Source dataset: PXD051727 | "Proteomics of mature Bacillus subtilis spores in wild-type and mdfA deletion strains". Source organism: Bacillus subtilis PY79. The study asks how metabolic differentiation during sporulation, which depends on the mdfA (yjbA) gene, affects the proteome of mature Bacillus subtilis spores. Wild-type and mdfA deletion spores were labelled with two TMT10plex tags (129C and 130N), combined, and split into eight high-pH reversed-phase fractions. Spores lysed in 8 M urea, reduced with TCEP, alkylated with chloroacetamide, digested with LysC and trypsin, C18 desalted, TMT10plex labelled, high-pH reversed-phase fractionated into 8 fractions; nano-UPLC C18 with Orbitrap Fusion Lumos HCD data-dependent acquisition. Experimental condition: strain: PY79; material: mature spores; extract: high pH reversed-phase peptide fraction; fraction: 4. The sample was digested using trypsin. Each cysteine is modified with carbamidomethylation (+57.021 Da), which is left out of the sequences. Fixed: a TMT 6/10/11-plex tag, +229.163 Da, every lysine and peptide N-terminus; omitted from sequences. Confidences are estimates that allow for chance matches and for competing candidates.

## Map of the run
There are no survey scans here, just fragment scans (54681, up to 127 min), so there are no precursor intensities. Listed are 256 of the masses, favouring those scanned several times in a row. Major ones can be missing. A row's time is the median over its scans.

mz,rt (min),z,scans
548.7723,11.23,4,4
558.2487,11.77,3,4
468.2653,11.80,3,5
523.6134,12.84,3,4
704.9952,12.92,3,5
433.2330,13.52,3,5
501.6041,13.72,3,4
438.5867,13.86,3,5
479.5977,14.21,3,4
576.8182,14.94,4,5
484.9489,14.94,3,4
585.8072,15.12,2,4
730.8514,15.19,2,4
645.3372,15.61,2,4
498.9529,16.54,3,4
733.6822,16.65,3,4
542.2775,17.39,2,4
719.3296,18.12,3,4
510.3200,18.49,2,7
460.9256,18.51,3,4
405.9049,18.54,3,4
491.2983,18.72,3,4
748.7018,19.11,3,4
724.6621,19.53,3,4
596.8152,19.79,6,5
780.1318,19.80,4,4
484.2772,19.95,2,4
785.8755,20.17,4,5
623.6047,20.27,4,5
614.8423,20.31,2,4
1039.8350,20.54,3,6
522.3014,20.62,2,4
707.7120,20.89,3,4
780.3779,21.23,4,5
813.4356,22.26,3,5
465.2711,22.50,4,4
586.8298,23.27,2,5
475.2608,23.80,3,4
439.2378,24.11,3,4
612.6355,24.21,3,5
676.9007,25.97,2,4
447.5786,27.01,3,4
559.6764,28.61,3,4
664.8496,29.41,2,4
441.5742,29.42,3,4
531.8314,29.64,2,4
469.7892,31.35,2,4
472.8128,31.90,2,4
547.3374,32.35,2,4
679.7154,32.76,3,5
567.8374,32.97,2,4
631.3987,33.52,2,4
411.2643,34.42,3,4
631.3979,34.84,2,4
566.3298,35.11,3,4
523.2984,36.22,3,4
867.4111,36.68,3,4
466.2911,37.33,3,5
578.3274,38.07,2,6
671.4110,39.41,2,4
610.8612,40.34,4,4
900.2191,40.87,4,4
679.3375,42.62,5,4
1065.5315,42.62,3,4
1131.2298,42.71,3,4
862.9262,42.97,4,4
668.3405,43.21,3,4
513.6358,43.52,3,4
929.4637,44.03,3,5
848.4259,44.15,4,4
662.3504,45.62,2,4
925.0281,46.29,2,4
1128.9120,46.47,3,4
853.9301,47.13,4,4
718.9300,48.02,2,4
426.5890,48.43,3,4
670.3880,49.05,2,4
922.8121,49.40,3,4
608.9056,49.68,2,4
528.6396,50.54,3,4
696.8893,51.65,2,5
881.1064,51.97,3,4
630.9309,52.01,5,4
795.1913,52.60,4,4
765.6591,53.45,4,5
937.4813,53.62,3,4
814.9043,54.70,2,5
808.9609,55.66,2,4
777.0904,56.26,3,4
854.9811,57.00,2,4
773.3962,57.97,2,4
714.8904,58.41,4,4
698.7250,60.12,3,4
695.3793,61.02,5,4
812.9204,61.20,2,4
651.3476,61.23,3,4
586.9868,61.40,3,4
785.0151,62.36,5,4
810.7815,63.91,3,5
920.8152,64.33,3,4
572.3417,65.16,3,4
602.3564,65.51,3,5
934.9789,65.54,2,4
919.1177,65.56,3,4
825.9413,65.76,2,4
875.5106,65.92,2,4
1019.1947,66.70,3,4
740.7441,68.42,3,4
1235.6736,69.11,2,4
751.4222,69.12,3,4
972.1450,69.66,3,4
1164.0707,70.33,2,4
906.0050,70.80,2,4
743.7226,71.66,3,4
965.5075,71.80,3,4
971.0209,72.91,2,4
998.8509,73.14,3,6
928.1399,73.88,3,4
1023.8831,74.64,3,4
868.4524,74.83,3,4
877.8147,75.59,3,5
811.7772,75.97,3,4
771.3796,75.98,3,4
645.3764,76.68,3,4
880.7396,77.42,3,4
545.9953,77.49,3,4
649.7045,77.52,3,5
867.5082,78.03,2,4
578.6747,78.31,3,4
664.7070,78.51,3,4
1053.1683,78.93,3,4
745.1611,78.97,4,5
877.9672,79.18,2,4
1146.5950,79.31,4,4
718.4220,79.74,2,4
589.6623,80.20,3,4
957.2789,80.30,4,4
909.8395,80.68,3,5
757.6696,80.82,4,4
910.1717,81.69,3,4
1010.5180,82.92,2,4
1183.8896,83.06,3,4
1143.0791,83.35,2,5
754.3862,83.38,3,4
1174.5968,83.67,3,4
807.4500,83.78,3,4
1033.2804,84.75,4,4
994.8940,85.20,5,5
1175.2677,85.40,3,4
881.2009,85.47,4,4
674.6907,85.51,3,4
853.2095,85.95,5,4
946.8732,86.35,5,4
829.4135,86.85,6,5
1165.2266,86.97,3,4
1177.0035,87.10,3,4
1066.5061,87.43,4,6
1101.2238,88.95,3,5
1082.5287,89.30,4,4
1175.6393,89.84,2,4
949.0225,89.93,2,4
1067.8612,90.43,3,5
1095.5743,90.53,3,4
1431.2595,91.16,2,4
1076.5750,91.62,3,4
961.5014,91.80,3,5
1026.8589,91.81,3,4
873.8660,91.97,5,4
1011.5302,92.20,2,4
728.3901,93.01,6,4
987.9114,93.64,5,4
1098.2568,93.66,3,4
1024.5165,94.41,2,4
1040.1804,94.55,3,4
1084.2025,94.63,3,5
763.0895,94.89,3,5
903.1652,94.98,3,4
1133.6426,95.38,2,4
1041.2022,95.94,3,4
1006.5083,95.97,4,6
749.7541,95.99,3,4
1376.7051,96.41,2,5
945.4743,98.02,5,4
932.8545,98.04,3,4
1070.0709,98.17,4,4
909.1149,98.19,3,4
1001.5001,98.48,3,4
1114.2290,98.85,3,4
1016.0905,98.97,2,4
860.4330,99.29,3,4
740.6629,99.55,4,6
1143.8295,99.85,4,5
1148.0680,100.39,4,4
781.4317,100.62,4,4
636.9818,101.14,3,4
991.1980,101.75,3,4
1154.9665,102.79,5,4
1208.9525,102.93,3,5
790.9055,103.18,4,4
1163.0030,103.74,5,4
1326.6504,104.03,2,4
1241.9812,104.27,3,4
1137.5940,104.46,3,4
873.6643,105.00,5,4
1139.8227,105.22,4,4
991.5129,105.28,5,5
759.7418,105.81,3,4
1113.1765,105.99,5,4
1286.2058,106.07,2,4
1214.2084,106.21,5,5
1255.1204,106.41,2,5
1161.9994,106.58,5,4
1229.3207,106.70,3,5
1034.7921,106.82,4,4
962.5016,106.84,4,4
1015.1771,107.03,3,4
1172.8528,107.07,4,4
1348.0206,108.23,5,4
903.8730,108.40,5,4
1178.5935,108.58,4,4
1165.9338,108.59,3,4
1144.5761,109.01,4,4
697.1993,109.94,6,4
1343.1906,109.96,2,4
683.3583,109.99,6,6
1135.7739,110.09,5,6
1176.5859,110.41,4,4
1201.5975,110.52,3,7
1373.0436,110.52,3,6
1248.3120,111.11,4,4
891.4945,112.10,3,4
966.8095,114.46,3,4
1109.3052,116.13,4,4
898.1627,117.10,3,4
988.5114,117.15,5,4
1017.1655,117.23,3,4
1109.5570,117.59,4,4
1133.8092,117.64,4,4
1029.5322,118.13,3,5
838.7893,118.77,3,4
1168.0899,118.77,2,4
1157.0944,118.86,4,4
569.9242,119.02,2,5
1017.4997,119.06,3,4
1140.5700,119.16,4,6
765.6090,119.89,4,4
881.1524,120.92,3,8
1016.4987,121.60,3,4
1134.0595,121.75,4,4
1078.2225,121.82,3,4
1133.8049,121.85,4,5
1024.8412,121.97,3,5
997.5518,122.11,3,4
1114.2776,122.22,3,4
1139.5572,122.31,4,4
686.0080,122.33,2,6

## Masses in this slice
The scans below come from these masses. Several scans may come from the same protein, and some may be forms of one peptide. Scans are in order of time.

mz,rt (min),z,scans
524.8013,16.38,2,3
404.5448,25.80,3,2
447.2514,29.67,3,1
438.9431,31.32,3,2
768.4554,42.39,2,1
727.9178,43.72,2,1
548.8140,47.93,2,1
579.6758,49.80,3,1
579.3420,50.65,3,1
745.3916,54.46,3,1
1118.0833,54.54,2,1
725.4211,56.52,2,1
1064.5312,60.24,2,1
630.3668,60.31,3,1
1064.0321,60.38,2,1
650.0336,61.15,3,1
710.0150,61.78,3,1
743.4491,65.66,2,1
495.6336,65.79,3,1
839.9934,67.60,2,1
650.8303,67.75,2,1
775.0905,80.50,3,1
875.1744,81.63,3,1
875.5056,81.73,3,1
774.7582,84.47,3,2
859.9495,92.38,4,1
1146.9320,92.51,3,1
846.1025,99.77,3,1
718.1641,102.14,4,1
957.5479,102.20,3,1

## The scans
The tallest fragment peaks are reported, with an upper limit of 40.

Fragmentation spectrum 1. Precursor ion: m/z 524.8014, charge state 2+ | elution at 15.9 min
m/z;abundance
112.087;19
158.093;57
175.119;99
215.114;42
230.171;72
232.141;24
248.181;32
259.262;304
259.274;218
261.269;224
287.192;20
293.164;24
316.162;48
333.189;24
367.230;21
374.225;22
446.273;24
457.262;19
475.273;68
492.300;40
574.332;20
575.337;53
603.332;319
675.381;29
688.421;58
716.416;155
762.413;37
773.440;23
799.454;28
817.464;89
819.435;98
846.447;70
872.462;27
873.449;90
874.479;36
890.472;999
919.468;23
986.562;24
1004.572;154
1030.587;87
Proposed peptide: GSTQLTGR
Estimated probability: 0.99
Alternative assignments: none
Protein: Uncharacterized FAD-linked oxidoreductase YvdP (yvdP, O06997)
Marked peaks: {"imm R-NH3": 112.087, "y1-NH3": 158.093, "y1": 175.119, "y2-NH3": 215.114, "tag ion": 230.171, "y2": 232.141, "b1": 287.192, "y3-NH3": 316.162, "y3": 333.189, "b2": 374.225, "y4": 446.273, "b3-H2O": 457.262, "b3": 475.273, "y5": 574.332, "a4": 575.337, "b4": 603.332, "y6": 675.381, "a5": 688.421, "b5": 716.416, "y7": 762.413, "b6-H2O": 799.454, "b6": 817.464, "b7": 874.479}

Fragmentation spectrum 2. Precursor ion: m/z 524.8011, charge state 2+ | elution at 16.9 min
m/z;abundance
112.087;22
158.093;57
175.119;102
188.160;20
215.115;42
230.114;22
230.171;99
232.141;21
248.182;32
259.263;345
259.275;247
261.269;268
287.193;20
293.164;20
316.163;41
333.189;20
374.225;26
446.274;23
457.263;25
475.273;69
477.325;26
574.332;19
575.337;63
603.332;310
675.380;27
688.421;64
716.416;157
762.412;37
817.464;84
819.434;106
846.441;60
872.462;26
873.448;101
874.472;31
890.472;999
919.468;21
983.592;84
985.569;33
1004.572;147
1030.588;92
Same precursor as scan 1. Recurring here: that scan's b6, y1, y2, y3, y4, y5, y6 and y7.
Proposed peptide: GSTQLTGR
Estimated probability: 0.99
Alternative assignments: none
Protein: Uncharacterized FAD-linked oxidoreductase YvdP (yvdP, O06997)
Marked peaks: {"imm R-NH3": 112.087, "y1-NH3": 158.093, "y1": 175.119, "y2-NH3": 215.115, "tag ion": 230.171, "y2": 232.141, "b1": 287.193, "y3-NH3": 316.163, "y3": 333.189, "b2": 374.225, "y4": 446.274, "b3-H2O": 457.263, "b3": 475.273, "y5": 574.332, "a4": 575.337, "b4": 603.332, "y6": 675.380, "a5": 688.421, "b5": 716.416, "y7": 762.412, "b6": 817.464}

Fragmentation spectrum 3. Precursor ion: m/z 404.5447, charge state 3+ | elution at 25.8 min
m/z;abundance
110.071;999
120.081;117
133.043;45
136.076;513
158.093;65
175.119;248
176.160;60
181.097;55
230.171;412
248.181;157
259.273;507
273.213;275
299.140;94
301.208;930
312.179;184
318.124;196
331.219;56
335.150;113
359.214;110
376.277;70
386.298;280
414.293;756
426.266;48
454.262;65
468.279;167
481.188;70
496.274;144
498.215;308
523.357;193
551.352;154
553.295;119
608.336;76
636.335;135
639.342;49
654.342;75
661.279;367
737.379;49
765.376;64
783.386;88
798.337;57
Proposed peptide: ALHYYCR
Estimated probability: 0.99
Alternative assignments: none
Protein: Anti-sigma-F factor Fin (fin, P37553)
Marked peaks: {"imm H": 110.071, "imm C(cam)": 133.043, "imm Y": 136.076, "y1-NH3": 158.093, "y1": 175.119, "tag ion": 230.171, "a1": 273.213, "b1": 301.208, "y2-NH3": 318.124, "y2": 335.150, "a2": 386.298, "b2": 414.293, "y3-NH3": 481.188, "y3": 498.215, "a3": 523.357, "b3": 551.352, "y4": 661.279, "y5": 798.337}

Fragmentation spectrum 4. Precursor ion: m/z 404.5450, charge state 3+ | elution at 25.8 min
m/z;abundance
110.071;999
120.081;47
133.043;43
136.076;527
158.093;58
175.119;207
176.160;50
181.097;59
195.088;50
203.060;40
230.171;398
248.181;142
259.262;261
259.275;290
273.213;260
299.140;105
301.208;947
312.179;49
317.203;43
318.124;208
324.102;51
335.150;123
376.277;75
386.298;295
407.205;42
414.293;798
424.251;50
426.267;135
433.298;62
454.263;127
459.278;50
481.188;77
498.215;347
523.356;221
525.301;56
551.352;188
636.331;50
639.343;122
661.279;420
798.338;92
Same precursor as scan 3 and at about the same time. Recurring here: scan 3's b1, b2, b3, y1, y2, y3, y4 and y5.
Proposed peptide: ALHYYCR
Estimated probability: 0.99
Alternative assignments: none
Protein: Anti-sigma-F factor Fin (fin, P37553)
Marked peaks: {"imm H": 110.071, "imm C(cam)": 133.043, "imm Y": 136.076, "y1-NH3": 158.093, "y1": 175.119, "tag ion": 230.171, "a1": 273.213, "b1": 301.208, "y2-NH3": 318.124, "internal YC": 324.102, "y2": 335.150, "a2": 386.298, "b2": 414.293, "y3-NH3": 481.188, "y3": 498.215, "a3": 523.356, "b3": 551.352, "y4": 661.279, "y5": 798.338}

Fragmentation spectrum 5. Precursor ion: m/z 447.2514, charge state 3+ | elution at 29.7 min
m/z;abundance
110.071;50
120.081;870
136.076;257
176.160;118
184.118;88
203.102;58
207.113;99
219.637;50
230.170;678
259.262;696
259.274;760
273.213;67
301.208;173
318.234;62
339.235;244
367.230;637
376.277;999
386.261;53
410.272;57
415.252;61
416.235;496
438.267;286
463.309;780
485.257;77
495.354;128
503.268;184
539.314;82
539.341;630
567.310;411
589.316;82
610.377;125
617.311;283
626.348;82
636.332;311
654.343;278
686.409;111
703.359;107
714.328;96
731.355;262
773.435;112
Proposed peptide: HAESFYK
Estimated probability: 0.99
Alternative assignments: none
Protein: YaaC family protein (yaaC, A0A0D1KVD5)
Marked peaks: {"imm H": 110.071, "imm F": 120.081, "imm Y": 136.076, "b1^2": 184.118, "b2^2": 219.637, "tag ion": 230.170, "a1": 339.235, "b1": 367.230, "y1": 376.277, "a2": 410.272, "b2": 438.267, "a3": 539.314, "y2": 539.341, "b3": 567.310, "a4": 626.348, "b4-H2O": 636.332, "b4": 654.343, "y3": 686.409, "y4": 773.435}

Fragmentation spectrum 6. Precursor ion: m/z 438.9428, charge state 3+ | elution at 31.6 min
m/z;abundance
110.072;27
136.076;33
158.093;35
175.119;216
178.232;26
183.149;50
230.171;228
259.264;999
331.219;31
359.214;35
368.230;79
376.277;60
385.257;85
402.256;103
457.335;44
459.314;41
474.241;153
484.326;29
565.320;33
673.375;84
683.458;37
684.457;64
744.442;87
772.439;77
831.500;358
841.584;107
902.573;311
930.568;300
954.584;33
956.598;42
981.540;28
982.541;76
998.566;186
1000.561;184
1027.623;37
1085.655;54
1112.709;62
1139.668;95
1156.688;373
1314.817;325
Proposed peptide: EN[+0.9840]KVPLR
Estimated probability: 0.99
Alternative assignments: none
Protein: Uncharacterized FAD-linked oxidoreductase YvdP (yvdP, O06997)
Marked peaks: {"y1-NH3": 158.093, "y1": 175.119, "tag ion": 230.171, "a1": 331.219, "b1": 359.214, "y3-NH3": 368.230, "y3": 385.257, "b2": 474.241, "y4": 484.326, "b3": 831.500, "y5": 841.584, "a4": 902.573, "b4": 930.568, "b5": 1027.623, "p": 1314.817}

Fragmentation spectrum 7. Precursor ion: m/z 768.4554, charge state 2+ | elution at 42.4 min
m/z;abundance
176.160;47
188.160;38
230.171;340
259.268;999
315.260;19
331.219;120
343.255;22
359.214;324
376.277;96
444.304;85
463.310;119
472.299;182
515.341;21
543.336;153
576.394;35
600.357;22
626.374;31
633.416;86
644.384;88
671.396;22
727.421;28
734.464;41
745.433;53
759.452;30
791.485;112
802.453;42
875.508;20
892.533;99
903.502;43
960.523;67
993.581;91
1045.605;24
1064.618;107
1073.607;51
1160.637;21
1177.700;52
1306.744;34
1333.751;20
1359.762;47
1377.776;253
Proposed peptide: EIATTGTGLSK
Estimated probability: 0.99
Alternative assignments: none
Protein: Uncharacterized protein YpzJ (ypzJ, C0H447)
Marked peaks: {"tag ion": 230.171, "a1": 331.219, "b1": 359.214, "y1": 376.277, "a2": 444.304, "y2": 463.310, "b2": 472.299, "a3": 515.341, "b3": 543.336, "y3": 576.394, "b4-H2O": 626.374, "y4": 633.416, "b4": 644.384, "b5-H2O": 727.421, "y5": 734.464, "b5": 745.433, "p-H2O^2": 759.452, "y6": 791.485, "b6": 802.453, "y7-NH3": 875.508, "y7": 892.533, "b7": 903.502, "b8": 960.523, "y8": 993.581, "y9": 1064.618, "b9": 1073.607, "b10": 1160.637, "y10": 1177.700}

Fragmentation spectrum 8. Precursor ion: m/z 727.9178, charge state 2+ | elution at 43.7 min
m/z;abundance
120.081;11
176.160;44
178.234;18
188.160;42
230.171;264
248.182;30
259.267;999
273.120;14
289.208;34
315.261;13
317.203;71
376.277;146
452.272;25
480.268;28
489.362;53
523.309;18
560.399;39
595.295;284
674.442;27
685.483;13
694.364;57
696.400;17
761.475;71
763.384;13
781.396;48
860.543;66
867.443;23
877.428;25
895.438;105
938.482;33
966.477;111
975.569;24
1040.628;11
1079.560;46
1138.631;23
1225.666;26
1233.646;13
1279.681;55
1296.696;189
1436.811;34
Proposed peptide: SYDVSNAIK
Estimated probability: 0.99
Alternative assignments: none
Protein: Uncharacterized FAD-linked oxidoreductase YvdP (yvdP, O06997)
Marked peaks: {"tag ion": 230.171, "internal SNA": 273.120, "a1": 289.208, "b1": 317.203, "y1": 376.277, "a2": 452.272, "b2": 480.268, "y2": 489.362, "y3": 560.399, "b3": 595.295, "y4": 674.442, "b4": 694.364, "y5": 761.475, "b5-H2O": 763.384, "b5": 781.396, "y6": 860.543, "a6": 867.443, "b6-H2O": 877.428, "b6": 895.438, "a7": 938.482, "b7": 966.477, "y7": 975.569, "b8": 1079.560, "y8": 1138.631}

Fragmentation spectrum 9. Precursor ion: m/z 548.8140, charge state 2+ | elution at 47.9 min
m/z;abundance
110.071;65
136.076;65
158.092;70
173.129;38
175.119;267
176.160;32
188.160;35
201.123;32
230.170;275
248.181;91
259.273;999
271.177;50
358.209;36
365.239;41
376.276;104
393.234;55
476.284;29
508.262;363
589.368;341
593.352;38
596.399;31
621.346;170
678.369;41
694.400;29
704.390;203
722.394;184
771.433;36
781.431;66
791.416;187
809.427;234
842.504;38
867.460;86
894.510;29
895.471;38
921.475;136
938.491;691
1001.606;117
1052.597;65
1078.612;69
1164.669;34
Proposed peptide: YDLTSLR
Estimated probability: 0.99
Alternative assignments: none
Protein: Acetyl-coenzyme A synthetase (acsA, P39062)
Marked peaks: {"imm Y": 136.076, "y1-NH3": 158.092, "internal SL-CO": 173.129, "y1": 175.119, "internal SL": 201.123, "tag ion": 230.170, "y2-NH3": 271.177, "y3-NH3": 358.209, "a1": 365.239, "b1": 393.234, "y4": 476.284, "b2": 508.262, "y5": 589.368, "a3": 593.352, "b3": 621.346, "a4": 694.400, "y6": 704.390, "b4": 722.394, "a5": 781.431, "b5-H2O": 791.416, "b5": 809.427}

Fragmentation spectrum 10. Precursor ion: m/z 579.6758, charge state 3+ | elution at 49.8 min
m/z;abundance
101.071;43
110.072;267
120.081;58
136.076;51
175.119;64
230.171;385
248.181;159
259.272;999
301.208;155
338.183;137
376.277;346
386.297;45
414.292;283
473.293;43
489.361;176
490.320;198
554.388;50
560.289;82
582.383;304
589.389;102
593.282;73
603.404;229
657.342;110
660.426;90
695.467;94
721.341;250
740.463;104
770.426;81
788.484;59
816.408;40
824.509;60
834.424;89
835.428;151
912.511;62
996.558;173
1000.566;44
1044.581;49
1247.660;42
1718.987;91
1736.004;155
Proposed peptide: ALPAIEGDHNLK isolated at M+1
Estimated probability: 0.99
Alternative assignments: none
Protein: Acetyl-coenzyme A synthetase (acsA, P39062)
Marked peaks: {"imm H": 110.072, "tag ion": 230.171, "b1": 301.208, "y1": 376.277, "a2": 386.297, "b2": 414.292, "y2": 489.361, "a4": 554.388, "b4": 582.383, "y3": 603.404, "b5": 695.467, "y4": 740.463, "b6": 824.509, "y6": 912.511, "b8": 996.558, "b10": 1247.660, "p": 1736.004}

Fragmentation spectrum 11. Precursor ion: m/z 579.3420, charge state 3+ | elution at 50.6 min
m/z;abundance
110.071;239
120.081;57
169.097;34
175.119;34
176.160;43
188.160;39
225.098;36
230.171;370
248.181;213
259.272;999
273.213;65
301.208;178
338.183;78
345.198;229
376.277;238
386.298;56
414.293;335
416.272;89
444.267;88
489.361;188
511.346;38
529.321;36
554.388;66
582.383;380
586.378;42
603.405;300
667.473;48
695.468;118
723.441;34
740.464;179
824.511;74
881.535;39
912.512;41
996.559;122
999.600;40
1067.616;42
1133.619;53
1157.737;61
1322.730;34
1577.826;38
Proposed peptide: ALPAIEGDHNLK
Estimated probability: 0.99
Alternative assignments: none
Protein: Acetyl-coenzyme A synthetase (acsA, P39062)
Marked peaks: {"imm H": 110.071, "internal PA": 169.097, "tag ion": 230.171, "a1": 273.213, "b1": 301.208, "y1": 376.277, "a2": 386.298, "b2": 414.293, "y2": 489.361, "b3": 511.346, "a4": 554.388, "b4": 582.383, "y3-NH3": 586.378, "y3": 603.405, "a5": 667.473, "b5": 695.468, "y4-NH3": 723.441, "y4": 740.464, "b6": 824.511, "b7": 881.535, "y6": 912.512, "b8": 996.559, "b9": 1133.619, "y10": 1322.730}

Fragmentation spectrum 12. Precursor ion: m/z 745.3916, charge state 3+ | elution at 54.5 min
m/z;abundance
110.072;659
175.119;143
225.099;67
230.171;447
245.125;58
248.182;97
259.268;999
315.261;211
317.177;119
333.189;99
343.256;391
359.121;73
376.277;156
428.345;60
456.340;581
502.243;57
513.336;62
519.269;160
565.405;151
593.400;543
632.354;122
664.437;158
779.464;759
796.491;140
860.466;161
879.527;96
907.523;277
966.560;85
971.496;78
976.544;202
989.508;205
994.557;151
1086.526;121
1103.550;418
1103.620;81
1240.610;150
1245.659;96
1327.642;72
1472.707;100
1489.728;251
Proposed peptide: IIHADQSHNEDLLWASR
Estimated probability: 0.99
Alternative assignments: none
Protein: Uncharacterized FAD-linked oxidoreductase YvdP (yvdP, O06997)
Marked peaks: {"imm H": 110.072, "y1": 175.119, "internal SH": 225.099, "tag ion": 230.171, "y2-NH3": 245.125, "a1": 315.261, "y3": 333.189, "b1": 343.256, "internal NED": 359.121, "a2": 428.345, "b2": 456.340, "y4-NH3": 502.243, "y4": 519.269, "a3": 565.405, "b3": 593.400, "y5": 632.354, "b4": 664.437, "b5": 779.464, "y7": 860.466, "a6": 879.527, "b6": 907.523, "a7": 966.560, "y8-H2O": 971.496, "b7-H2O": 976.544, "y8": 989.508, "b7": 994.557, "y9-NH3": 1086.526, "y9": 1103.550, "y10": 1240.610, "b9": 1245.659, "y11": 1327.642, "b11-NH3": 1472.707, "b11": 1489.728}

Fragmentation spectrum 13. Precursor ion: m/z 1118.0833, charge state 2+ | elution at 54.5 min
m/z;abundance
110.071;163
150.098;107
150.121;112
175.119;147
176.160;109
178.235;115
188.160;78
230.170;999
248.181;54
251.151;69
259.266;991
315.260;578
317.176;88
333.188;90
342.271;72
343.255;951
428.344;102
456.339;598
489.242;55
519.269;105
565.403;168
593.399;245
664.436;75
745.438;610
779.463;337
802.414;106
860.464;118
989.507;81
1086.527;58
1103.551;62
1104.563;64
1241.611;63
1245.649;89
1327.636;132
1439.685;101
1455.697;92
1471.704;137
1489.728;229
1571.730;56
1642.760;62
Proposed peptide: IIHADQSHNEDLLWASR isolated at M+1
Estimated probability: 0.99
Alternative assignments: none
Protein: Uncharacterized FAD-linked oxidoreductase YvdP (yvdP, O06997)
Marked peaks: {"imm H": 110.071, "y1": 175.119, "tag ion": 230.170, "internal IH": 251.151, "a1": 315.260, "y3": 333.188, "b1": 343.255, "a2": 428.344, "b2": 456.339, "y4": 519.269, "a3": 565.403, "b3": 593.399, "b4": 664.436, "y6": 745.438, "b5": 779.463, "y7": 860.464, "y8": 989.507, "y9-NH3": 1086.527, "y9": 1103.551, "y9+i": 1104.563, "b9": 1245.649, "y11": 1327.636, "y12": 1455.697, "b11-H2O": 1471.704, "b11": 1489.728}

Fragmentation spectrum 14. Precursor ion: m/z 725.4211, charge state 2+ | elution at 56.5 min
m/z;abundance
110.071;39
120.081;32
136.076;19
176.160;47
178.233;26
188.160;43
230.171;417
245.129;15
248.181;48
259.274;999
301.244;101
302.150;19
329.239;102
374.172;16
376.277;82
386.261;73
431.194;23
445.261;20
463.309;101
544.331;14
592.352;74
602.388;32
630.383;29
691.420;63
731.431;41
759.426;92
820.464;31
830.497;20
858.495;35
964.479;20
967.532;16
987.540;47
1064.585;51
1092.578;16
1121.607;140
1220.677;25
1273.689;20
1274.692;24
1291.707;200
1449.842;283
Proposed peptide: VGPFEVESK
Estimated probability: 0.99
Alternative assignments: none
Protein: Acetyl-coenzyme A synthetase (acsA, P39062)
Marked peaks: {"imm F": 120.081, "tag ion": 230.171, "a1": 301.244, "internal GPF": 302.150, "b1": 329.239, "internal PFE": 374.172, "y1": 376.277, "b2": 386.261, "internal GPFE": 431.194, "y2": 463.309, "y3": 592.352, "a4": 602.388, "b4": 630.383, "y4": 691.420, "a5": 731.431, "b5": 759.426, "y5": 820.464, "a6": 830.497, "b6": 858.495, "y6": 967.532, "b7": 987.540, "y7": 1064.585, "y8": 1121.607, "p": 1449.842}

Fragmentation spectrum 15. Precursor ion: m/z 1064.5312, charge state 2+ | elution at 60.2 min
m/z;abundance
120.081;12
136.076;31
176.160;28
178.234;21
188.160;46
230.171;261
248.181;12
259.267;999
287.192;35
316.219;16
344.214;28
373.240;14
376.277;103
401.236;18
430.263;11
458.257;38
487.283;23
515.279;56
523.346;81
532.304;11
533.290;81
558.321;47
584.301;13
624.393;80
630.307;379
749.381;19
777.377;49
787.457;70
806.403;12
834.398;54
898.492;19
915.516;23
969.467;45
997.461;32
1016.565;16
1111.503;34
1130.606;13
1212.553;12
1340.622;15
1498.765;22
Proposed peptide: GGGGGN[+0.9840]FGYNTQYTFK isolated at M+1
Estimated probability: 0.90
Alternative assignments: none
Protein: Uncharacterized FAD-linked oxidoreductase YvdP (yvdP, O06997)
Marked peaks: {"imm F": 120.081, "imm Y": 136.076, "tag ion": 230.171, "b1": 287.192, "a2": 316.219, "b2": 344.214, "a3": 373.240, "y1": 376.277, "b3": 401.236, "a4": 430.263, "b4": 458.257, "a5": 487.283, "b5": 515.279, "y2": 523.346, "y3": 624.393, "b6": 630.307, "y10^2": 749.381, "b7": 777.377, "y4": 787.457, "a8": 806.403, "b8": 834.398, "y5-NH3": 898.492, "y5": 915.516, "a9": 969.467, "b9": 997.461, "y6": 1016.565, "b10": 1111.503, "y7": 1130.606, "b11": 1212.553, "b12": 1340.622}

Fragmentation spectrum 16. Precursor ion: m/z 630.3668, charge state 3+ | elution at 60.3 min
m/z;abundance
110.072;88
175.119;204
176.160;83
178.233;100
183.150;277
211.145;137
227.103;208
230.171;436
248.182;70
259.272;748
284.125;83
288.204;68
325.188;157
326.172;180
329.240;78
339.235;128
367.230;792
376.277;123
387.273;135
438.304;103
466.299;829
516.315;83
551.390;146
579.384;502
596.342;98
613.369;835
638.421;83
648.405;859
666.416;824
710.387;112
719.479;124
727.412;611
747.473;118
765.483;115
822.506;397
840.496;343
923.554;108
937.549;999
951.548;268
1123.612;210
Proposed peptide: HVLSVGEPLNPEVIR isolated at M+1
Estimated probability: 0.99
Alternative assignments: none
Protein: Acetyl-coenzyme A synthetase (acsA, P39062)
Marked peaks: {"imm H": 110.072, "y1": 175.119, "internal PL-CO": 183.150, "internal PL": 211.145, "internal EP": 227.103, "tag ion": 230.171, "internal GEP": 284.125, "y2": 288.204, "internal PLN": 325.188, "internal PEV": 326.172, "a1": 339.235, "b1": 367.230, "y3": 387.273, "a2": 438.304, "b2": 466.299, "y4": 516.315, "a3": 551.390, "b3": 579.384, "y5-NH3": 596.342, "y5": 613.369, "a4": 638.421, "b4-H2O": 648.405, "b4": 666.416, "y6-NH3": 710.387, "y6": 727.412, "b5-H2O": 747.473, "b5": 765.483, "b6": 822.506, "y7": 840.496, "a7": 923.554, "y8": 937.549, "b7": 951.548, "y10": 1123.612}

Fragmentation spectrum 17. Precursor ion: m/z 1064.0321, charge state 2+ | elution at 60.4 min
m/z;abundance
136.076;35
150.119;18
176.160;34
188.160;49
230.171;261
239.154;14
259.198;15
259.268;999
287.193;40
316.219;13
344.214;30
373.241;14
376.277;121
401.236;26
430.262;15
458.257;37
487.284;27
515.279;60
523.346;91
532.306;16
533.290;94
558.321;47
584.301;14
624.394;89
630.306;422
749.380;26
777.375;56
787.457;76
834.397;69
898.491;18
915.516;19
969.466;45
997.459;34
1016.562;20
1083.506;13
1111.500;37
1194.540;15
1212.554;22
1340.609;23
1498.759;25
Proposed peptide: GGGGGN[+0.9840]FGYNTQYTFK
Estimated probability: 0.99
Alternative assignments: none
Protein: Uncharacterized FAD-linked oxidoreductase YvdP (yvdP, O06997)
Marked peaks: {"imm Y": 136.076, "tag ion": 230.171, "a1": 259.198, "b1": 287.193, "a2": 316.219, "b2": 344.214, "a3": 373.241, "y1": 376.277, "b3": 401.236, "a4": 430.262, "b4": 458.257, "a5": 487.284, "b5": 515.279, "y2": 523.346, "y3": 624.394, "b6": 630.306, "y10^2": 749.380, "b7": 777.375, "y4": 787.457, "b8": 834.397, "y5-NH3": 898.491, "y5": 915.516, "a9": 969.466, "b9": 997.459, "y6": 1016.562, "a10": 1083.506, "b10": 1111.500, "b11-H2O": 1194.540, "b11": 1212.554, "b12": 1340.609}

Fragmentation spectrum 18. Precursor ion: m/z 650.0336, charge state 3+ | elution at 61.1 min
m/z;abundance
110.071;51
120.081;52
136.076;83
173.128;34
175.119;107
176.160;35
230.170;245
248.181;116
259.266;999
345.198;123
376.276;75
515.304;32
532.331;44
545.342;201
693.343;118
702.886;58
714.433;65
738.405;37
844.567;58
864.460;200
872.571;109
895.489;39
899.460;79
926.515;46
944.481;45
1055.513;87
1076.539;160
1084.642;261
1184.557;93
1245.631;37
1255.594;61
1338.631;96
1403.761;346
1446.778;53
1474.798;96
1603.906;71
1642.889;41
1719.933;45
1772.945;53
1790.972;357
Proposed peptide: DLGKPDFGDAVSIR
Estimated probability: 0.99
Alternative assignments: none
Protein: Putative hydro-lyase YcsI (ycsI, P42966)
Marked peaks: {"imm F": 120.081, "y1": 175.119, "tag ion": 230.170, "b1": 345.198, "b3": 515.304, "y5": 545.342, "a4": 844.567, "y8": 864.460, "b4": 872.571, "y10": 1076.539, "b6": 1084.642, "b9": 1403.761, "b10": 1474.798, "y13": 1603.906, "b12-H2O": 1642.889}

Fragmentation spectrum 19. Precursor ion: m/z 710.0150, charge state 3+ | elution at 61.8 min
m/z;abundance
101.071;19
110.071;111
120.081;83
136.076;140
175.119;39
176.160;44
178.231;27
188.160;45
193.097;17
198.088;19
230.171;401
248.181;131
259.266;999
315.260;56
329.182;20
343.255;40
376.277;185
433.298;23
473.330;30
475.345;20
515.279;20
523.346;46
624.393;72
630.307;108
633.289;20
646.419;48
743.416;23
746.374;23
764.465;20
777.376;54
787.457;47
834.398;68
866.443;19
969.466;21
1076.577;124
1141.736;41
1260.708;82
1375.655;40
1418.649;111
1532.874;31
Relative to scan 17, this peptide measures about 0.97 Da heavier. Shared peaks include scan 17's b5, b6, b7, b8, y1, y2, y3 and y4.
Proposed peptide: GGGGGN[+0.9840]FGYN[+0.9840]TQYTFK
Estimated probability: 0.75
Alternative assignments: GGGGGN[+0.9840]FGYNTQ[+0.9840]YTFK (0.15); GGGGGN[+0.9840]FGYNTQYTFK isolated at M+1 (0.05)
Protein: Uncharacterized FAD-linked oxidoreductase YvdP (yvdP, O06997)
Marked peaks for the leading candidate: {"imm Q": 101.071, "imm F": 120.081, "imm Y": 136.076, "tag ion": 230.171, "y1": 376.277, "b5": 515.279, "y2": 523.346, "y3": 624.393, "b6": 630.307, "b7": 777.376, "y4": 787.457, "b8": 834.398}

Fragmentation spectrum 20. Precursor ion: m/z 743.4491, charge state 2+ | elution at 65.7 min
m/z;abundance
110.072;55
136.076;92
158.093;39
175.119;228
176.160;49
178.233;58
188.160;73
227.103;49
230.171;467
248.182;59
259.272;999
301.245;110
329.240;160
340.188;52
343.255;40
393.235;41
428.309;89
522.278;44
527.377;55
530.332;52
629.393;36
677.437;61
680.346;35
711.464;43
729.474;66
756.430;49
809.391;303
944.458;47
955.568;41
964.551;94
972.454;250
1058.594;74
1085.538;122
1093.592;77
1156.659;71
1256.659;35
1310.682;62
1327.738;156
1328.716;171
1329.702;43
Proposed peptide: VVVTTPELLER isolated at M+1
Estimated probability: 0.99
Alternative assignments: none
Protein: Acetyl-coenzyme A synthetase (acsA, P39062)
Marked peaks: {"y1-NH3": 158.093, "y1": 175.119, "tag ion": 230.171, "a1": 301.245, "b1": 329.240, "internal PEL": 340.188, "b2": 428.309, "b3": 527.377, "y4": 530.332, "b5-H2O": 711.464, "b5": 729.474, "y6": 756.430, "b7": 955.568, "y10": 1156.659}

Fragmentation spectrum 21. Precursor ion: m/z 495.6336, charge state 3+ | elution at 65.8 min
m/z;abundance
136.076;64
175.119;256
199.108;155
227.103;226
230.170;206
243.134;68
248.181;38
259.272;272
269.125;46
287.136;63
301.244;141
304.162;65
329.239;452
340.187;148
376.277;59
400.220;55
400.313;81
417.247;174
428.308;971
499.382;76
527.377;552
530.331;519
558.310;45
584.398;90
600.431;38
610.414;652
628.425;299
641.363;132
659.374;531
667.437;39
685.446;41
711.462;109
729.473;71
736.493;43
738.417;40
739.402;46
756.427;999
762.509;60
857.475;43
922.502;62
Proposed peptide: VVVTTPELLER
Estimated probability: 0.99
Alternative assignments: none
Protein: Acetyl-coenzyme A synthetase (acsA, P39062)
Marked peaks: {"y1": 175.119, "internal TP": 199.108, "internal PE": 227.103, "tag ion": 230.170, "internal EL": 243.134, "y2-NH3": 287.136, "a1": 301.244, "y2": 304.162, "b1": 329.239, "internal PEL": 340.187, "y3-NH3": 400.220, "a2": 400.313, "y3": 417.247, "b2": 428.308, "a3": 499.382, "b3": 527.377, "y4": 530.331, "a4": 600.431, "b4-H2O": 610.414, "b4": 628.425, "y5-H2O": 641.363, "y5": 659.374, "b5-H2O": 711.462, "b5": 729.473, "y6-H2O": 738.417, "y6-NH3": 739.402, "y6": 756.427, "y7": 857.475}

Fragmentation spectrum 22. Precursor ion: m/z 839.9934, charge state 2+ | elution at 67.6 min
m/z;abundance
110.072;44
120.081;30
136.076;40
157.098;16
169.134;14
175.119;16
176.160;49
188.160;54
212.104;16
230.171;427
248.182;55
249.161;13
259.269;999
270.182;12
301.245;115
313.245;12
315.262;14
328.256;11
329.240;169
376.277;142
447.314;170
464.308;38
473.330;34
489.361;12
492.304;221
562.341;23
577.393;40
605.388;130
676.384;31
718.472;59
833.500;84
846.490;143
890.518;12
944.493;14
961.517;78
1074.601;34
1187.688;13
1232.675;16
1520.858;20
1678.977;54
Proposed peptide: VYILNGIDDAK
Estimated probability: 0.99
Alternative assignments: none
Protein: YaaC family protein (yaaC, A0A0D1KVD5)
Marked peaks: {"imm Y": 136.076, "tag ion": 230.171, "a1": 301.245, "b1": 329.240, "y1": 376.277, "y2": 447.314, "a2": 464.308, "b2": 492.304, "y3": 562.341, "a3": 577.393, "b3": 605.388, "b4": 718.472, "y7-NH3": 944.493, "y7": 961.517, "y8": 1074.601, "y9": 1187.688, "b9": 1232.675, "p": 1678.977}

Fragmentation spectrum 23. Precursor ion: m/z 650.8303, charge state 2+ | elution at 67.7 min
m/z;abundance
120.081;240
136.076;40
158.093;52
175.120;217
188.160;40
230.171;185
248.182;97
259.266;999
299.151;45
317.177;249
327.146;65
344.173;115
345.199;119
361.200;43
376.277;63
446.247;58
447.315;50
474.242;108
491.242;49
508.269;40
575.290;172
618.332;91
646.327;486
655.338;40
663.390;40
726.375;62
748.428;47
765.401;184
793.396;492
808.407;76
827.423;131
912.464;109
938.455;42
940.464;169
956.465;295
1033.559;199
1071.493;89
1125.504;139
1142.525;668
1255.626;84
Proposed peptide: DETAFFWR
Estimated probability: 0.99
Alternative assignments: none
Protein: Uncharacterized FAD-linked oxidoreductase YvdP (yvdP, O06997)
Marked peaks: {"imm F": 120.081, "y1-NH3": 158.093, "y1": 175.120, "tag ion": 230.171, "y2-NH3": 344.173, "b1": 345.199, "y2": 361.200, "a2": 446.247, "b2": 474.242, "y3-NH3": 491.242, "y3": 508.269, "b3": 575.290, "a4": 618.332, "b4": 646.327, "y4": 655.338, "y5": 726.375, "a5": 765.401, "b5": 793.396, "y6": 827.423, "a6": 912.464, "y7-H2O": 938.455, "b6": 940.464, "y7": 956.465}

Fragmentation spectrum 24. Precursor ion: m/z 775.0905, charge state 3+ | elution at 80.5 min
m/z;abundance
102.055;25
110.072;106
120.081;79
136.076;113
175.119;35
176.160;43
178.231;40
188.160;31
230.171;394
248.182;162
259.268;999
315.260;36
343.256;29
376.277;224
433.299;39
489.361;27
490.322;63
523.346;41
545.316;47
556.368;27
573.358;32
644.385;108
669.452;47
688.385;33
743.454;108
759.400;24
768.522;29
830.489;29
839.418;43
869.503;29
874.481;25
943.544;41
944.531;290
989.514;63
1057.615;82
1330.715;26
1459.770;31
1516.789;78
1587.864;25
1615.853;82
Proposed peptide: N[+0.9840]LSVVSGGIVIDVSDM[+15.9949]NK isolated at M+1
Estimated probability: 0.85
Alternative assignments: none
Protein: Uncharacterized FAD-linked oxidoreductase YvdP (yvdP, O06997)
Marked peaks: {"tag ion": 230.171, "y1": 376.277, "y2": 490.322, "b3": 545.316, "y3-CH4SO": 573.358, "b4": 644.385, "y4-CH4SO": 688.385, "b5": 743.454, "b6": 830.489, "y5": 839.418, "b7-H2O": 869.503, "b8": 944.531, "y7-CH4SO": 989.514, "b9": 1057.615}

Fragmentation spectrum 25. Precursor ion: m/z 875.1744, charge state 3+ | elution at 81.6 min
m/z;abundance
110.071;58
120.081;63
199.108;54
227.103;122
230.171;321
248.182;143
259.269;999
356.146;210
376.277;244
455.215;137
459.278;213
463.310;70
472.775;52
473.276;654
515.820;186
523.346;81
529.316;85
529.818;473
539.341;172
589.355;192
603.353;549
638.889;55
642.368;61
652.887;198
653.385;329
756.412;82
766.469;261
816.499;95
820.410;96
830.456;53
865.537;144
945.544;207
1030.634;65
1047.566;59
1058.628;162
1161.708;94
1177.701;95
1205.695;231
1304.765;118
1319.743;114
Proposed peptide: DKNEIFVPEEVVINYK
Estimated probability: 0.99
Alternative assignments: none
Protein: YaaC family protein (yaaC, A0A0D1KVD5)
Marked peaks: {"imm F": 120.081, "internal PE-CO": 199.108, "internal PE": 227.103, "tag ion": 230.171, "internal PEE": 356.146, "y1": 376.277, "internal VPEE": 455.215, "b4^2": 473.276, "b5^2": 529.818, "y2": 539.341, "b6^2": 603.353, "b7^2": 652.887, "y3": 653.385, "y4": 766.469, "b3": 816.499, "b10^2": 830.456, "y5": 865.537, "b4": 945.544, "a5": 1030.634, "b5": 1058.628, "a6": 1177.701, "b6": 1205.695, "b7": 1304.765, "y9": 1319.743}

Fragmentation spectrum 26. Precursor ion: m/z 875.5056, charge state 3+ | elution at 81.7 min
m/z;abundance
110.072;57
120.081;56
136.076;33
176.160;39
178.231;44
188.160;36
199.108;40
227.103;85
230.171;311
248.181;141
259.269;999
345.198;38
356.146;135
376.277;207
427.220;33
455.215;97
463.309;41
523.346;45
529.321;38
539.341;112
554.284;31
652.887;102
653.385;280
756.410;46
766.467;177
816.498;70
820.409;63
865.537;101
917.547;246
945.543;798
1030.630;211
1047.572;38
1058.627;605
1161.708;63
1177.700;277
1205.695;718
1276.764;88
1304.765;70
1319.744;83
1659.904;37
Proposed peptide: DKNEIFVPEEVVINYK isolated at M+1
Estimated probability: 0.99
Alternative assignments: none
Protein: YaaC family protein (yaaC, A0A0D1KVD5)
Marked peaks: {"imm F": 120.081, "imm Y": 136.076, "internal PE-CO": 199.108, "internal PE": 227.103, "tag ion": 230.171, "b1": 345.198, "internal PEE": 356.146, "y1": 376.277, "internal VPEE": 455.215, "y2": 539.341, "internal PEEVV": 554.284, "b7^2": 652.887, "y3": 653.385, "y4": 766.467, "b3": 816.498, "y5": 865.537, "a4": 917.547, "b4": 945.543, "a5": 1030.630, "b5": 1058.627, "a6": 1177.700, "b6": 1205.695, "a7": 1276.764, "b7": 1304.765, "y9": 1319.744, "b10": 1659.904}

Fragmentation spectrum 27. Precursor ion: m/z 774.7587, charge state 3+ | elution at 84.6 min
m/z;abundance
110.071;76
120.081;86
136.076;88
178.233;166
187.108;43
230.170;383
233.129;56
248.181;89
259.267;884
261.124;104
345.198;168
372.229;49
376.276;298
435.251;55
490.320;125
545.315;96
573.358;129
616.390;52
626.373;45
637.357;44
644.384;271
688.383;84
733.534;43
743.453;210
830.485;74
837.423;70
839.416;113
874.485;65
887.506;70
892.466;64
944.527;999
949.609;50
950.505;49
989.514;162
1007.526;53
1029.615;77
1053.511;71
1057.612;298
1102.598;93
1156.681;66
Proposed peptide: N[+0.9840]LSVVSGGIVIDVSDM[+15.9949]NK
Estimated probability: 0.99
Alternative assignments: none
Protein: Uncharacterized FAD-linked oxidoreductase YvdP (yvdP, O06997)
Marked peaks: {"internal SV": 187.108, "tag ion": 230.170, "b1": 345.198, "y1": 376.276, "y2": 490.320, "b3": 545.315, "y3-CH4SO": 573.358, "a4": 616.390, "b4-H2O": 626.373, "y3": 637.357, "b4": 644.384, "y4-CH4SO": 688.383, "b5": 743.453, "b6": 830.485, "y5": 839.416, "y6-CH4SO": 874.485, "b7": 887.506, "b8": 944.527, "y7-CH4SO": 989.514, "a9": 1029.615, "y7": 1053.511, "b9": 1057.612, "y8-CH4SO": 1102.598, "b10": 1156.681}

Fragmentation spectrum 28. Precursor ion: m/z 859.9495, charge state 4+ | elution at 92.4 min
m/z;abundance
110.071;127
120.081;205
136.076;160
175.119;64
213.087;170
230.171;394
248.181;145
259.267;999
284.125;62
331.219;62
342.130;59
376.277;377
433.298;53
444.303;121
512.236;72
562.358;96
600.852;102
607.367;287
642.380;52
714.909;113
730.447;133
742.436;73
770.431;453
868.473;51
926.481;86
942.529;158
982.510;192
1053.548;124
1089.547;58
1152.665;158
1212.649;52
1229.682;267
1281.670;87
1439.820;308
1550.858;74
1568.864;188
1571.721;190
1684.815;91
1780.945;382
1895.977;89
Proposed peptide: TLYYPDAIDFLDPDEPIPGRNDQSVK
Estimated probability: 0.99
Alternative assignments: none
Protein: Uncharacterized FAD-linked oxidoreductase YvdP (yvdP, O06997)
Marked peaks: {"imm F": 120.081, "imm Y": 136.076, "internal PD": 213.087, "tag ion": 230.171, "internal PDA": 284.125, "b1": 331.219, "internal PDE": 342.130, "y1": 376.277, "b2": 444.303, "internal PDAID": 512.236, "b3": 607.367, "a4": 742.436, "b4": 770.431, "b6": 982.510, "b7": 1053.548, "y9-NH3": 1212.649, "y9": 1229.682, "b9": 1281.670, "y11": 1439.820, "y12-H2O": 1550.858, "y12": 1568.864, "y14": 1780.945, "y15": 1895.977}

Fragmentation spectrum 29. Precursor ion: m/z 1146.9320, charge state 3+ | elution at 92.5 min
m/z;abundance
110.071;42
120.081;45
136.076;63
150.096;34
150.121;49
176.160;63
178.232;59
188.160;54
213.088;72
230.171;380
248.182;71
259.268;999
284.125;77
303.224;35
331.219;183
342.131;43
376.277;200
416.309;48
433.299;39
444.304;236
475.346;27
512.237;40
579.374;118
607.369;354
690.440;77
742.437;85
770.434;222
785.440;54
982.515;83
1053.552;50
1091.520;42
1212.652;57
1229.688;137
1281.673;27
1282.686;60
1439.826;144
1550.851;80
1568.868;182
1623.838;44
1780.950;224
Proposed peptide: TLYYPDAIDFLDPDEPIPGRNDQSVK isolated at M+2
Estimated probability: 0.99
Alternative assignments: none
Protein: Uncharacterized FAD-linked oxidoreductase YvdP (yvdP, O06997)
Marked peaks: {"imm F": 120.081, "imm Y": 136.076, "internal PD": 213.088, "tag ion": 230.171, "internal PDA": 284.125, "a1": 303.224, "b1": 331.219, "internal PDE": 342.131, "y1": 376.277, "a2": 416.309, "b2": 444.304, "y2": 475.346, "internal PDAID": 512.237, "a3": 579.374, "b3": 607.369, "y4": 690.440, "a4": 742.437, "b4": 770.434, "b6": 982.515, "b7": 1053.552, "y9-NH3": 1212.652, "y9": 1229.688, "b9": 1281.673, "b9+i": 1282.686, "y11": 1439.826, "y12-H2O": 1550.851, "y12": 1568.868, "y14": 1780.950}

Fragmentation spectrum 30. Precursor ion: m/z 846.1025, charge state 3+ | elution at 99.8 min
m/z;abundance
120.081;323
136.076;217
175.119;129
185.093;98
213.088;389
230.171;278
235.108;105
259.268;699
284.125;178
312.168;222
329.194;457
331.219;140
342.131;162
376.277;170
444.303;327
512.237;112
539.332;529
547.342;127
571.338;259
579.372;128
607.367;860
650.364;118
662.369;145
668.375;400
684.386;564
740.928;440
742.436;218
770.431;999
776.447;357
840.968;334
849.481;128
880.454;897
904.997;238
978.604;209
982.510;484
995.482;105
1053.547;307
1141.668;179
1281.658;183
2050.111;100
Relative to scan 28, the neutral mass is about 900.48 Da lighter. Shared peaks include that scan's b1, b2, b3, b4, b6, b7 and b9. Shifted by that mass: scan 28's y9 to 329.194 (y3 here), y11 to 539.332 (y5 here), y12 to 668.375 (y6 here), y14 to 880.454 (y8 here), y15 to 995.482 (y9 here).
Proposed peptide: TLYYPDAIDFLDPDEPIPGR
Estimated probability: 0.99
Alternative assignments: none
Protein: Uncharacterized FAD-linked oxidoreductase YvdP (yvdP, O06997)
Marked peaks: {"imm F": 120.081, "imm Y": 136.076, "y1": 175.119, "internal PD-CO": 185.093, "internal PD": 213.088, "tag ion": 230.171, "internal PDA": 284.125, "y3-NH3": 312.168, "y3": 329.194, "b1": 331.219, "internal PDE": 342.131, "b2": 444.303, "internal PDAID": 512.237, "y5": 539.332, "a3": 579.372, "b3": 607.367, "y6-H2O": 650.364, "y6": 668.375, "a4": 742.436, "b4": 770.431, "b5-H2O": 849.481, "y8": 880.454, "b6": 982.510, "y9": 995.482, "b7": 1053.547, "b9": 1281.658}

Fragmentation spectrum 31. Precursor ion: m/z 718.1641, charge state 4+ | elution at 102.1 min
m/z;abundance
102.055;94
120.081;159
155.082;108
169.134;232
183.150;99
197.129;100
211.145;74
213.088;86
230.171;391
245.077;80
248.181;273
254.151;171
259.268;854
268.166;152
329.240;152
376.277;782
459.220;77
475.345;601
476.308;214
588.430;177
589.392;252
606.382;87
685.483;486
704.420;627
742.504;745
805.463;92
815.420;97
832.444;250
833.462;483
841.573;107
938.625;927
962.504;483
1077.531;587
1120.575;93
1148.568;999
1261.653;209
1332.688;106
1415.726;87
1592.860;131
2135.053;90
Proposed peptide: VFLDEEN[+0.9840]AIATVQTGIPVGPLVK
Estimated probability: 0.99
Alternative assignments: none
Protein: Uncharacterized FAD-linked oxidoreductase YvdP (yvdP, O06997)
Marked peaks: {"imm E": 102.055, "imm F": 120.081, "internal GP": 155.082, "internal PV-CO": 169.134, "internal IP-CO": 183.150, "internal PV": 197.129, "internal IP": 211.145, "tag ion": 230.171, "internal DE": 245.077, "internal PVG": 254.151, "internal GIP": 268.166, "b1": 329.240, "y1": 376.277, "y2": 475.345, "b2": 476.308, "y3": 588.430, "b3": 589.392, "y4": 685.483, "b4": 704.420, "y5": 742.504, "a5": 805.463, "b5": 833.462, "y6": 841.573, "y7": 938.625, "b6": 962.504, "b7": 1077.531, "a8": 1120.575, "b8": 1148.568, "b9": 1261.653, "b10": 1332.688, "b11-H2O": 1415.726}

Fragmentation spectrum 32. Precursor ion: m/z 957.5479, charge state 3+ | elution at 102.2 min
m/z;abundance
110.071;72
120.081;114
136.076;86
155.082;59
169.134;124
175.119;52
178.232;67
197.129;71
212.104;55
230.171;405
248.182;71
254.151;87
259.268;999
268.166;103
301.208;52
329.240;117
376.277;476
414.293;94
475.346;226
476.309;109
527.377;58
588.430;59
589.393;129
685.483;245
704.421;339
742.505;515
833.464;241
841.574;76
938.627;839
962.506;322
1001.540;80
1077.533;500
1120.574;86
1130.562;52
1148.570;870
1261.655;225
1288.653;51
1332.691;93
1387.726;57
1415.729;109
Proposed peptide: VFLDEEN[+0.9840]AIATVQTGIPVGPLVK isolated at M+1
Estimated probability: 0.85
Alternative assignments: none
Protein: Uncharacterized FAD-linked oxidoreductase YvdP (yvdP, O06997)
Marked peaks: {"imm F": 120.081, "internal GP": 155.082, "internal PV-CO": 169.134, "internal PV": 197.129, "tag ion": 230.171, "internal PVG": 254.151, "internal GIP": 268.166, "b1": 329.240, "y1": 376.277, "y2": 475.346, "b2": 476.309, "y3": 588.430, "b3": 589.393, "y4": 685.483, "b4": 704.421, "y5": 742.505, "b5": 833.464, "y6": 841.574, "y7": 938.627, "b6": 962.506, "b7": 1077.533, "a8": 1120.574, "b8-H2O": 1130.562, "b8": 1148.570, "b9": 1261.655, "b10": 1332.691, "b11-H2O": 1415.729}

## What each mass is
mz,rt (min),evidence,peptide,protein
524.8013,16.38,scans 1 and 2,GSTQLTGR,yvdP
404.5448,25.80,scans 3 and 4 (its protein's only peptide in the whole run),ALHYYCR,fin (rests on one peptide)
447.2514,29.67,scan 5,HAESFYK,yaaC
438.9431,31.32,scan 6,EN[+0.9840]KVPLR,yvdP
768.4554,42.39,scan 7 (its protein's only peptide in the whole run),EIATTGTGLSK,ypzJ (rests on one peptide)
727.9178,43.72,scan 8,SYDVSNAIK,yvdP
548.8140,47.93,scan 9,YDLTSLR,acsA
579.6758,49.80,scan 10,ALPAIEGDHNLK isolated at M+1,acsA
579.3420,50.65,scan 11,ALPAIEGDHNLK,acsA
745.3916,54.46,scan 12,IIHADQSHNEDLLWASR,yvdP
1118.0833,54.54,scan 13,IIHADQSHNEDLLWASR isolated at M+1,yvdP
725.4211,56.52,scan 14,VGPFEVESK,acsA
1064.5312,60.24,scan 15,GGGGGN[+0.9840]FGYNTQYTFK isolated at M+1,yvdP
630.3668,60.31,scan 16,HVLSVGEPLNPEVIR isolated at M+1,acsA
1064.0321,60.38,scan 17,GGGGGN[+0.9840]FGYNTQYTFK,yvdP
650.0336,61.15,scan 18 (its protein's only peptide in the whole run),DLGKPDFGDAVSIR,ycsI (rests on one peptide)
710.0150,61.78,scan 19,GGGGGN[+0.9840]FGYN[+0.9840]TQYTFK (modification uncertain),yvdP
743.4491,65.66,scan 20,VVVTTPELLER isolated at M+1,acsA
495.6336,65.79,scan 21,VVVTTPELLER,acsA
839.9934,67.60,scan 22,VYILNGIDDAK,yaaC
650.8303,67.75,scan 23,DETAFFWR,yvdP
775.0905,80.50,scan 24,N[+0.9840]LSVVSGGIVIDVSDM[+15.9949]NK isolated at M+1,yvdP
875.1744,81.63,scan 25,DKNEIFVPEEVVINYK,yaaC
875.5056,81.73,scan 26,DKNEIFVPEEVVINYK isolated at M+1,yaaC
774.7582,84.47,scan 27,N[+0.9840]LSVVSGGIVIDVSDM[+15.9949]NK,yvdP
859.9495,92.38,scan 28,TLYYPDAIDFLDPDEPIPGRNDQSVK,yvdP
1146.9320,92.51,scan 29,TLYYPDAIDFLDPDEPIPGRNDQSVK isolated at M+2,yvdP
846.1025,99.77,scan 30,TLYYPDAIDFLDPDEPIPGR,yvdP
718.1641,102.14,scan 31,VFLDEEN[+0.9840]AIATVQTGIPVGPLVK,yvdP
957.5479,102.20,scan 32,VFLDEEN[+0.9840]AIATVQTGIPVGPLVK isolated at M+1,yvdP

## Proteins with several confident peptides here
- Scans 1, 2, 6, 8, 12, 13, 15, 17, 19, 23, 24, 27, 28, 29, 30, 31 and 32: 10 peptides of Uncharacterized FAD-linked oxidoreductase YvdP (yvdP, O06997). These scans cover residues 2-9, 42-50, 54-60, 71-111, 165-197, 282-307 and 354-361 of its 447 residues.
- Scans 5, 22, 25 and 26: 3 peptides of YaaC family protein (yaaC, A0A0D1KVD5). These scans cover residues 25-35, 51-57 and 175-190 of its 315 residues.
- Scans 9, 10, 11, 14, 16, 20 and 21: 5 peptides of Acetyl-coenzyme A synthetase (acsA, P39062). These scans cover residues 5-16, 149-159, 321-342 and 467-475 of its 572 residues.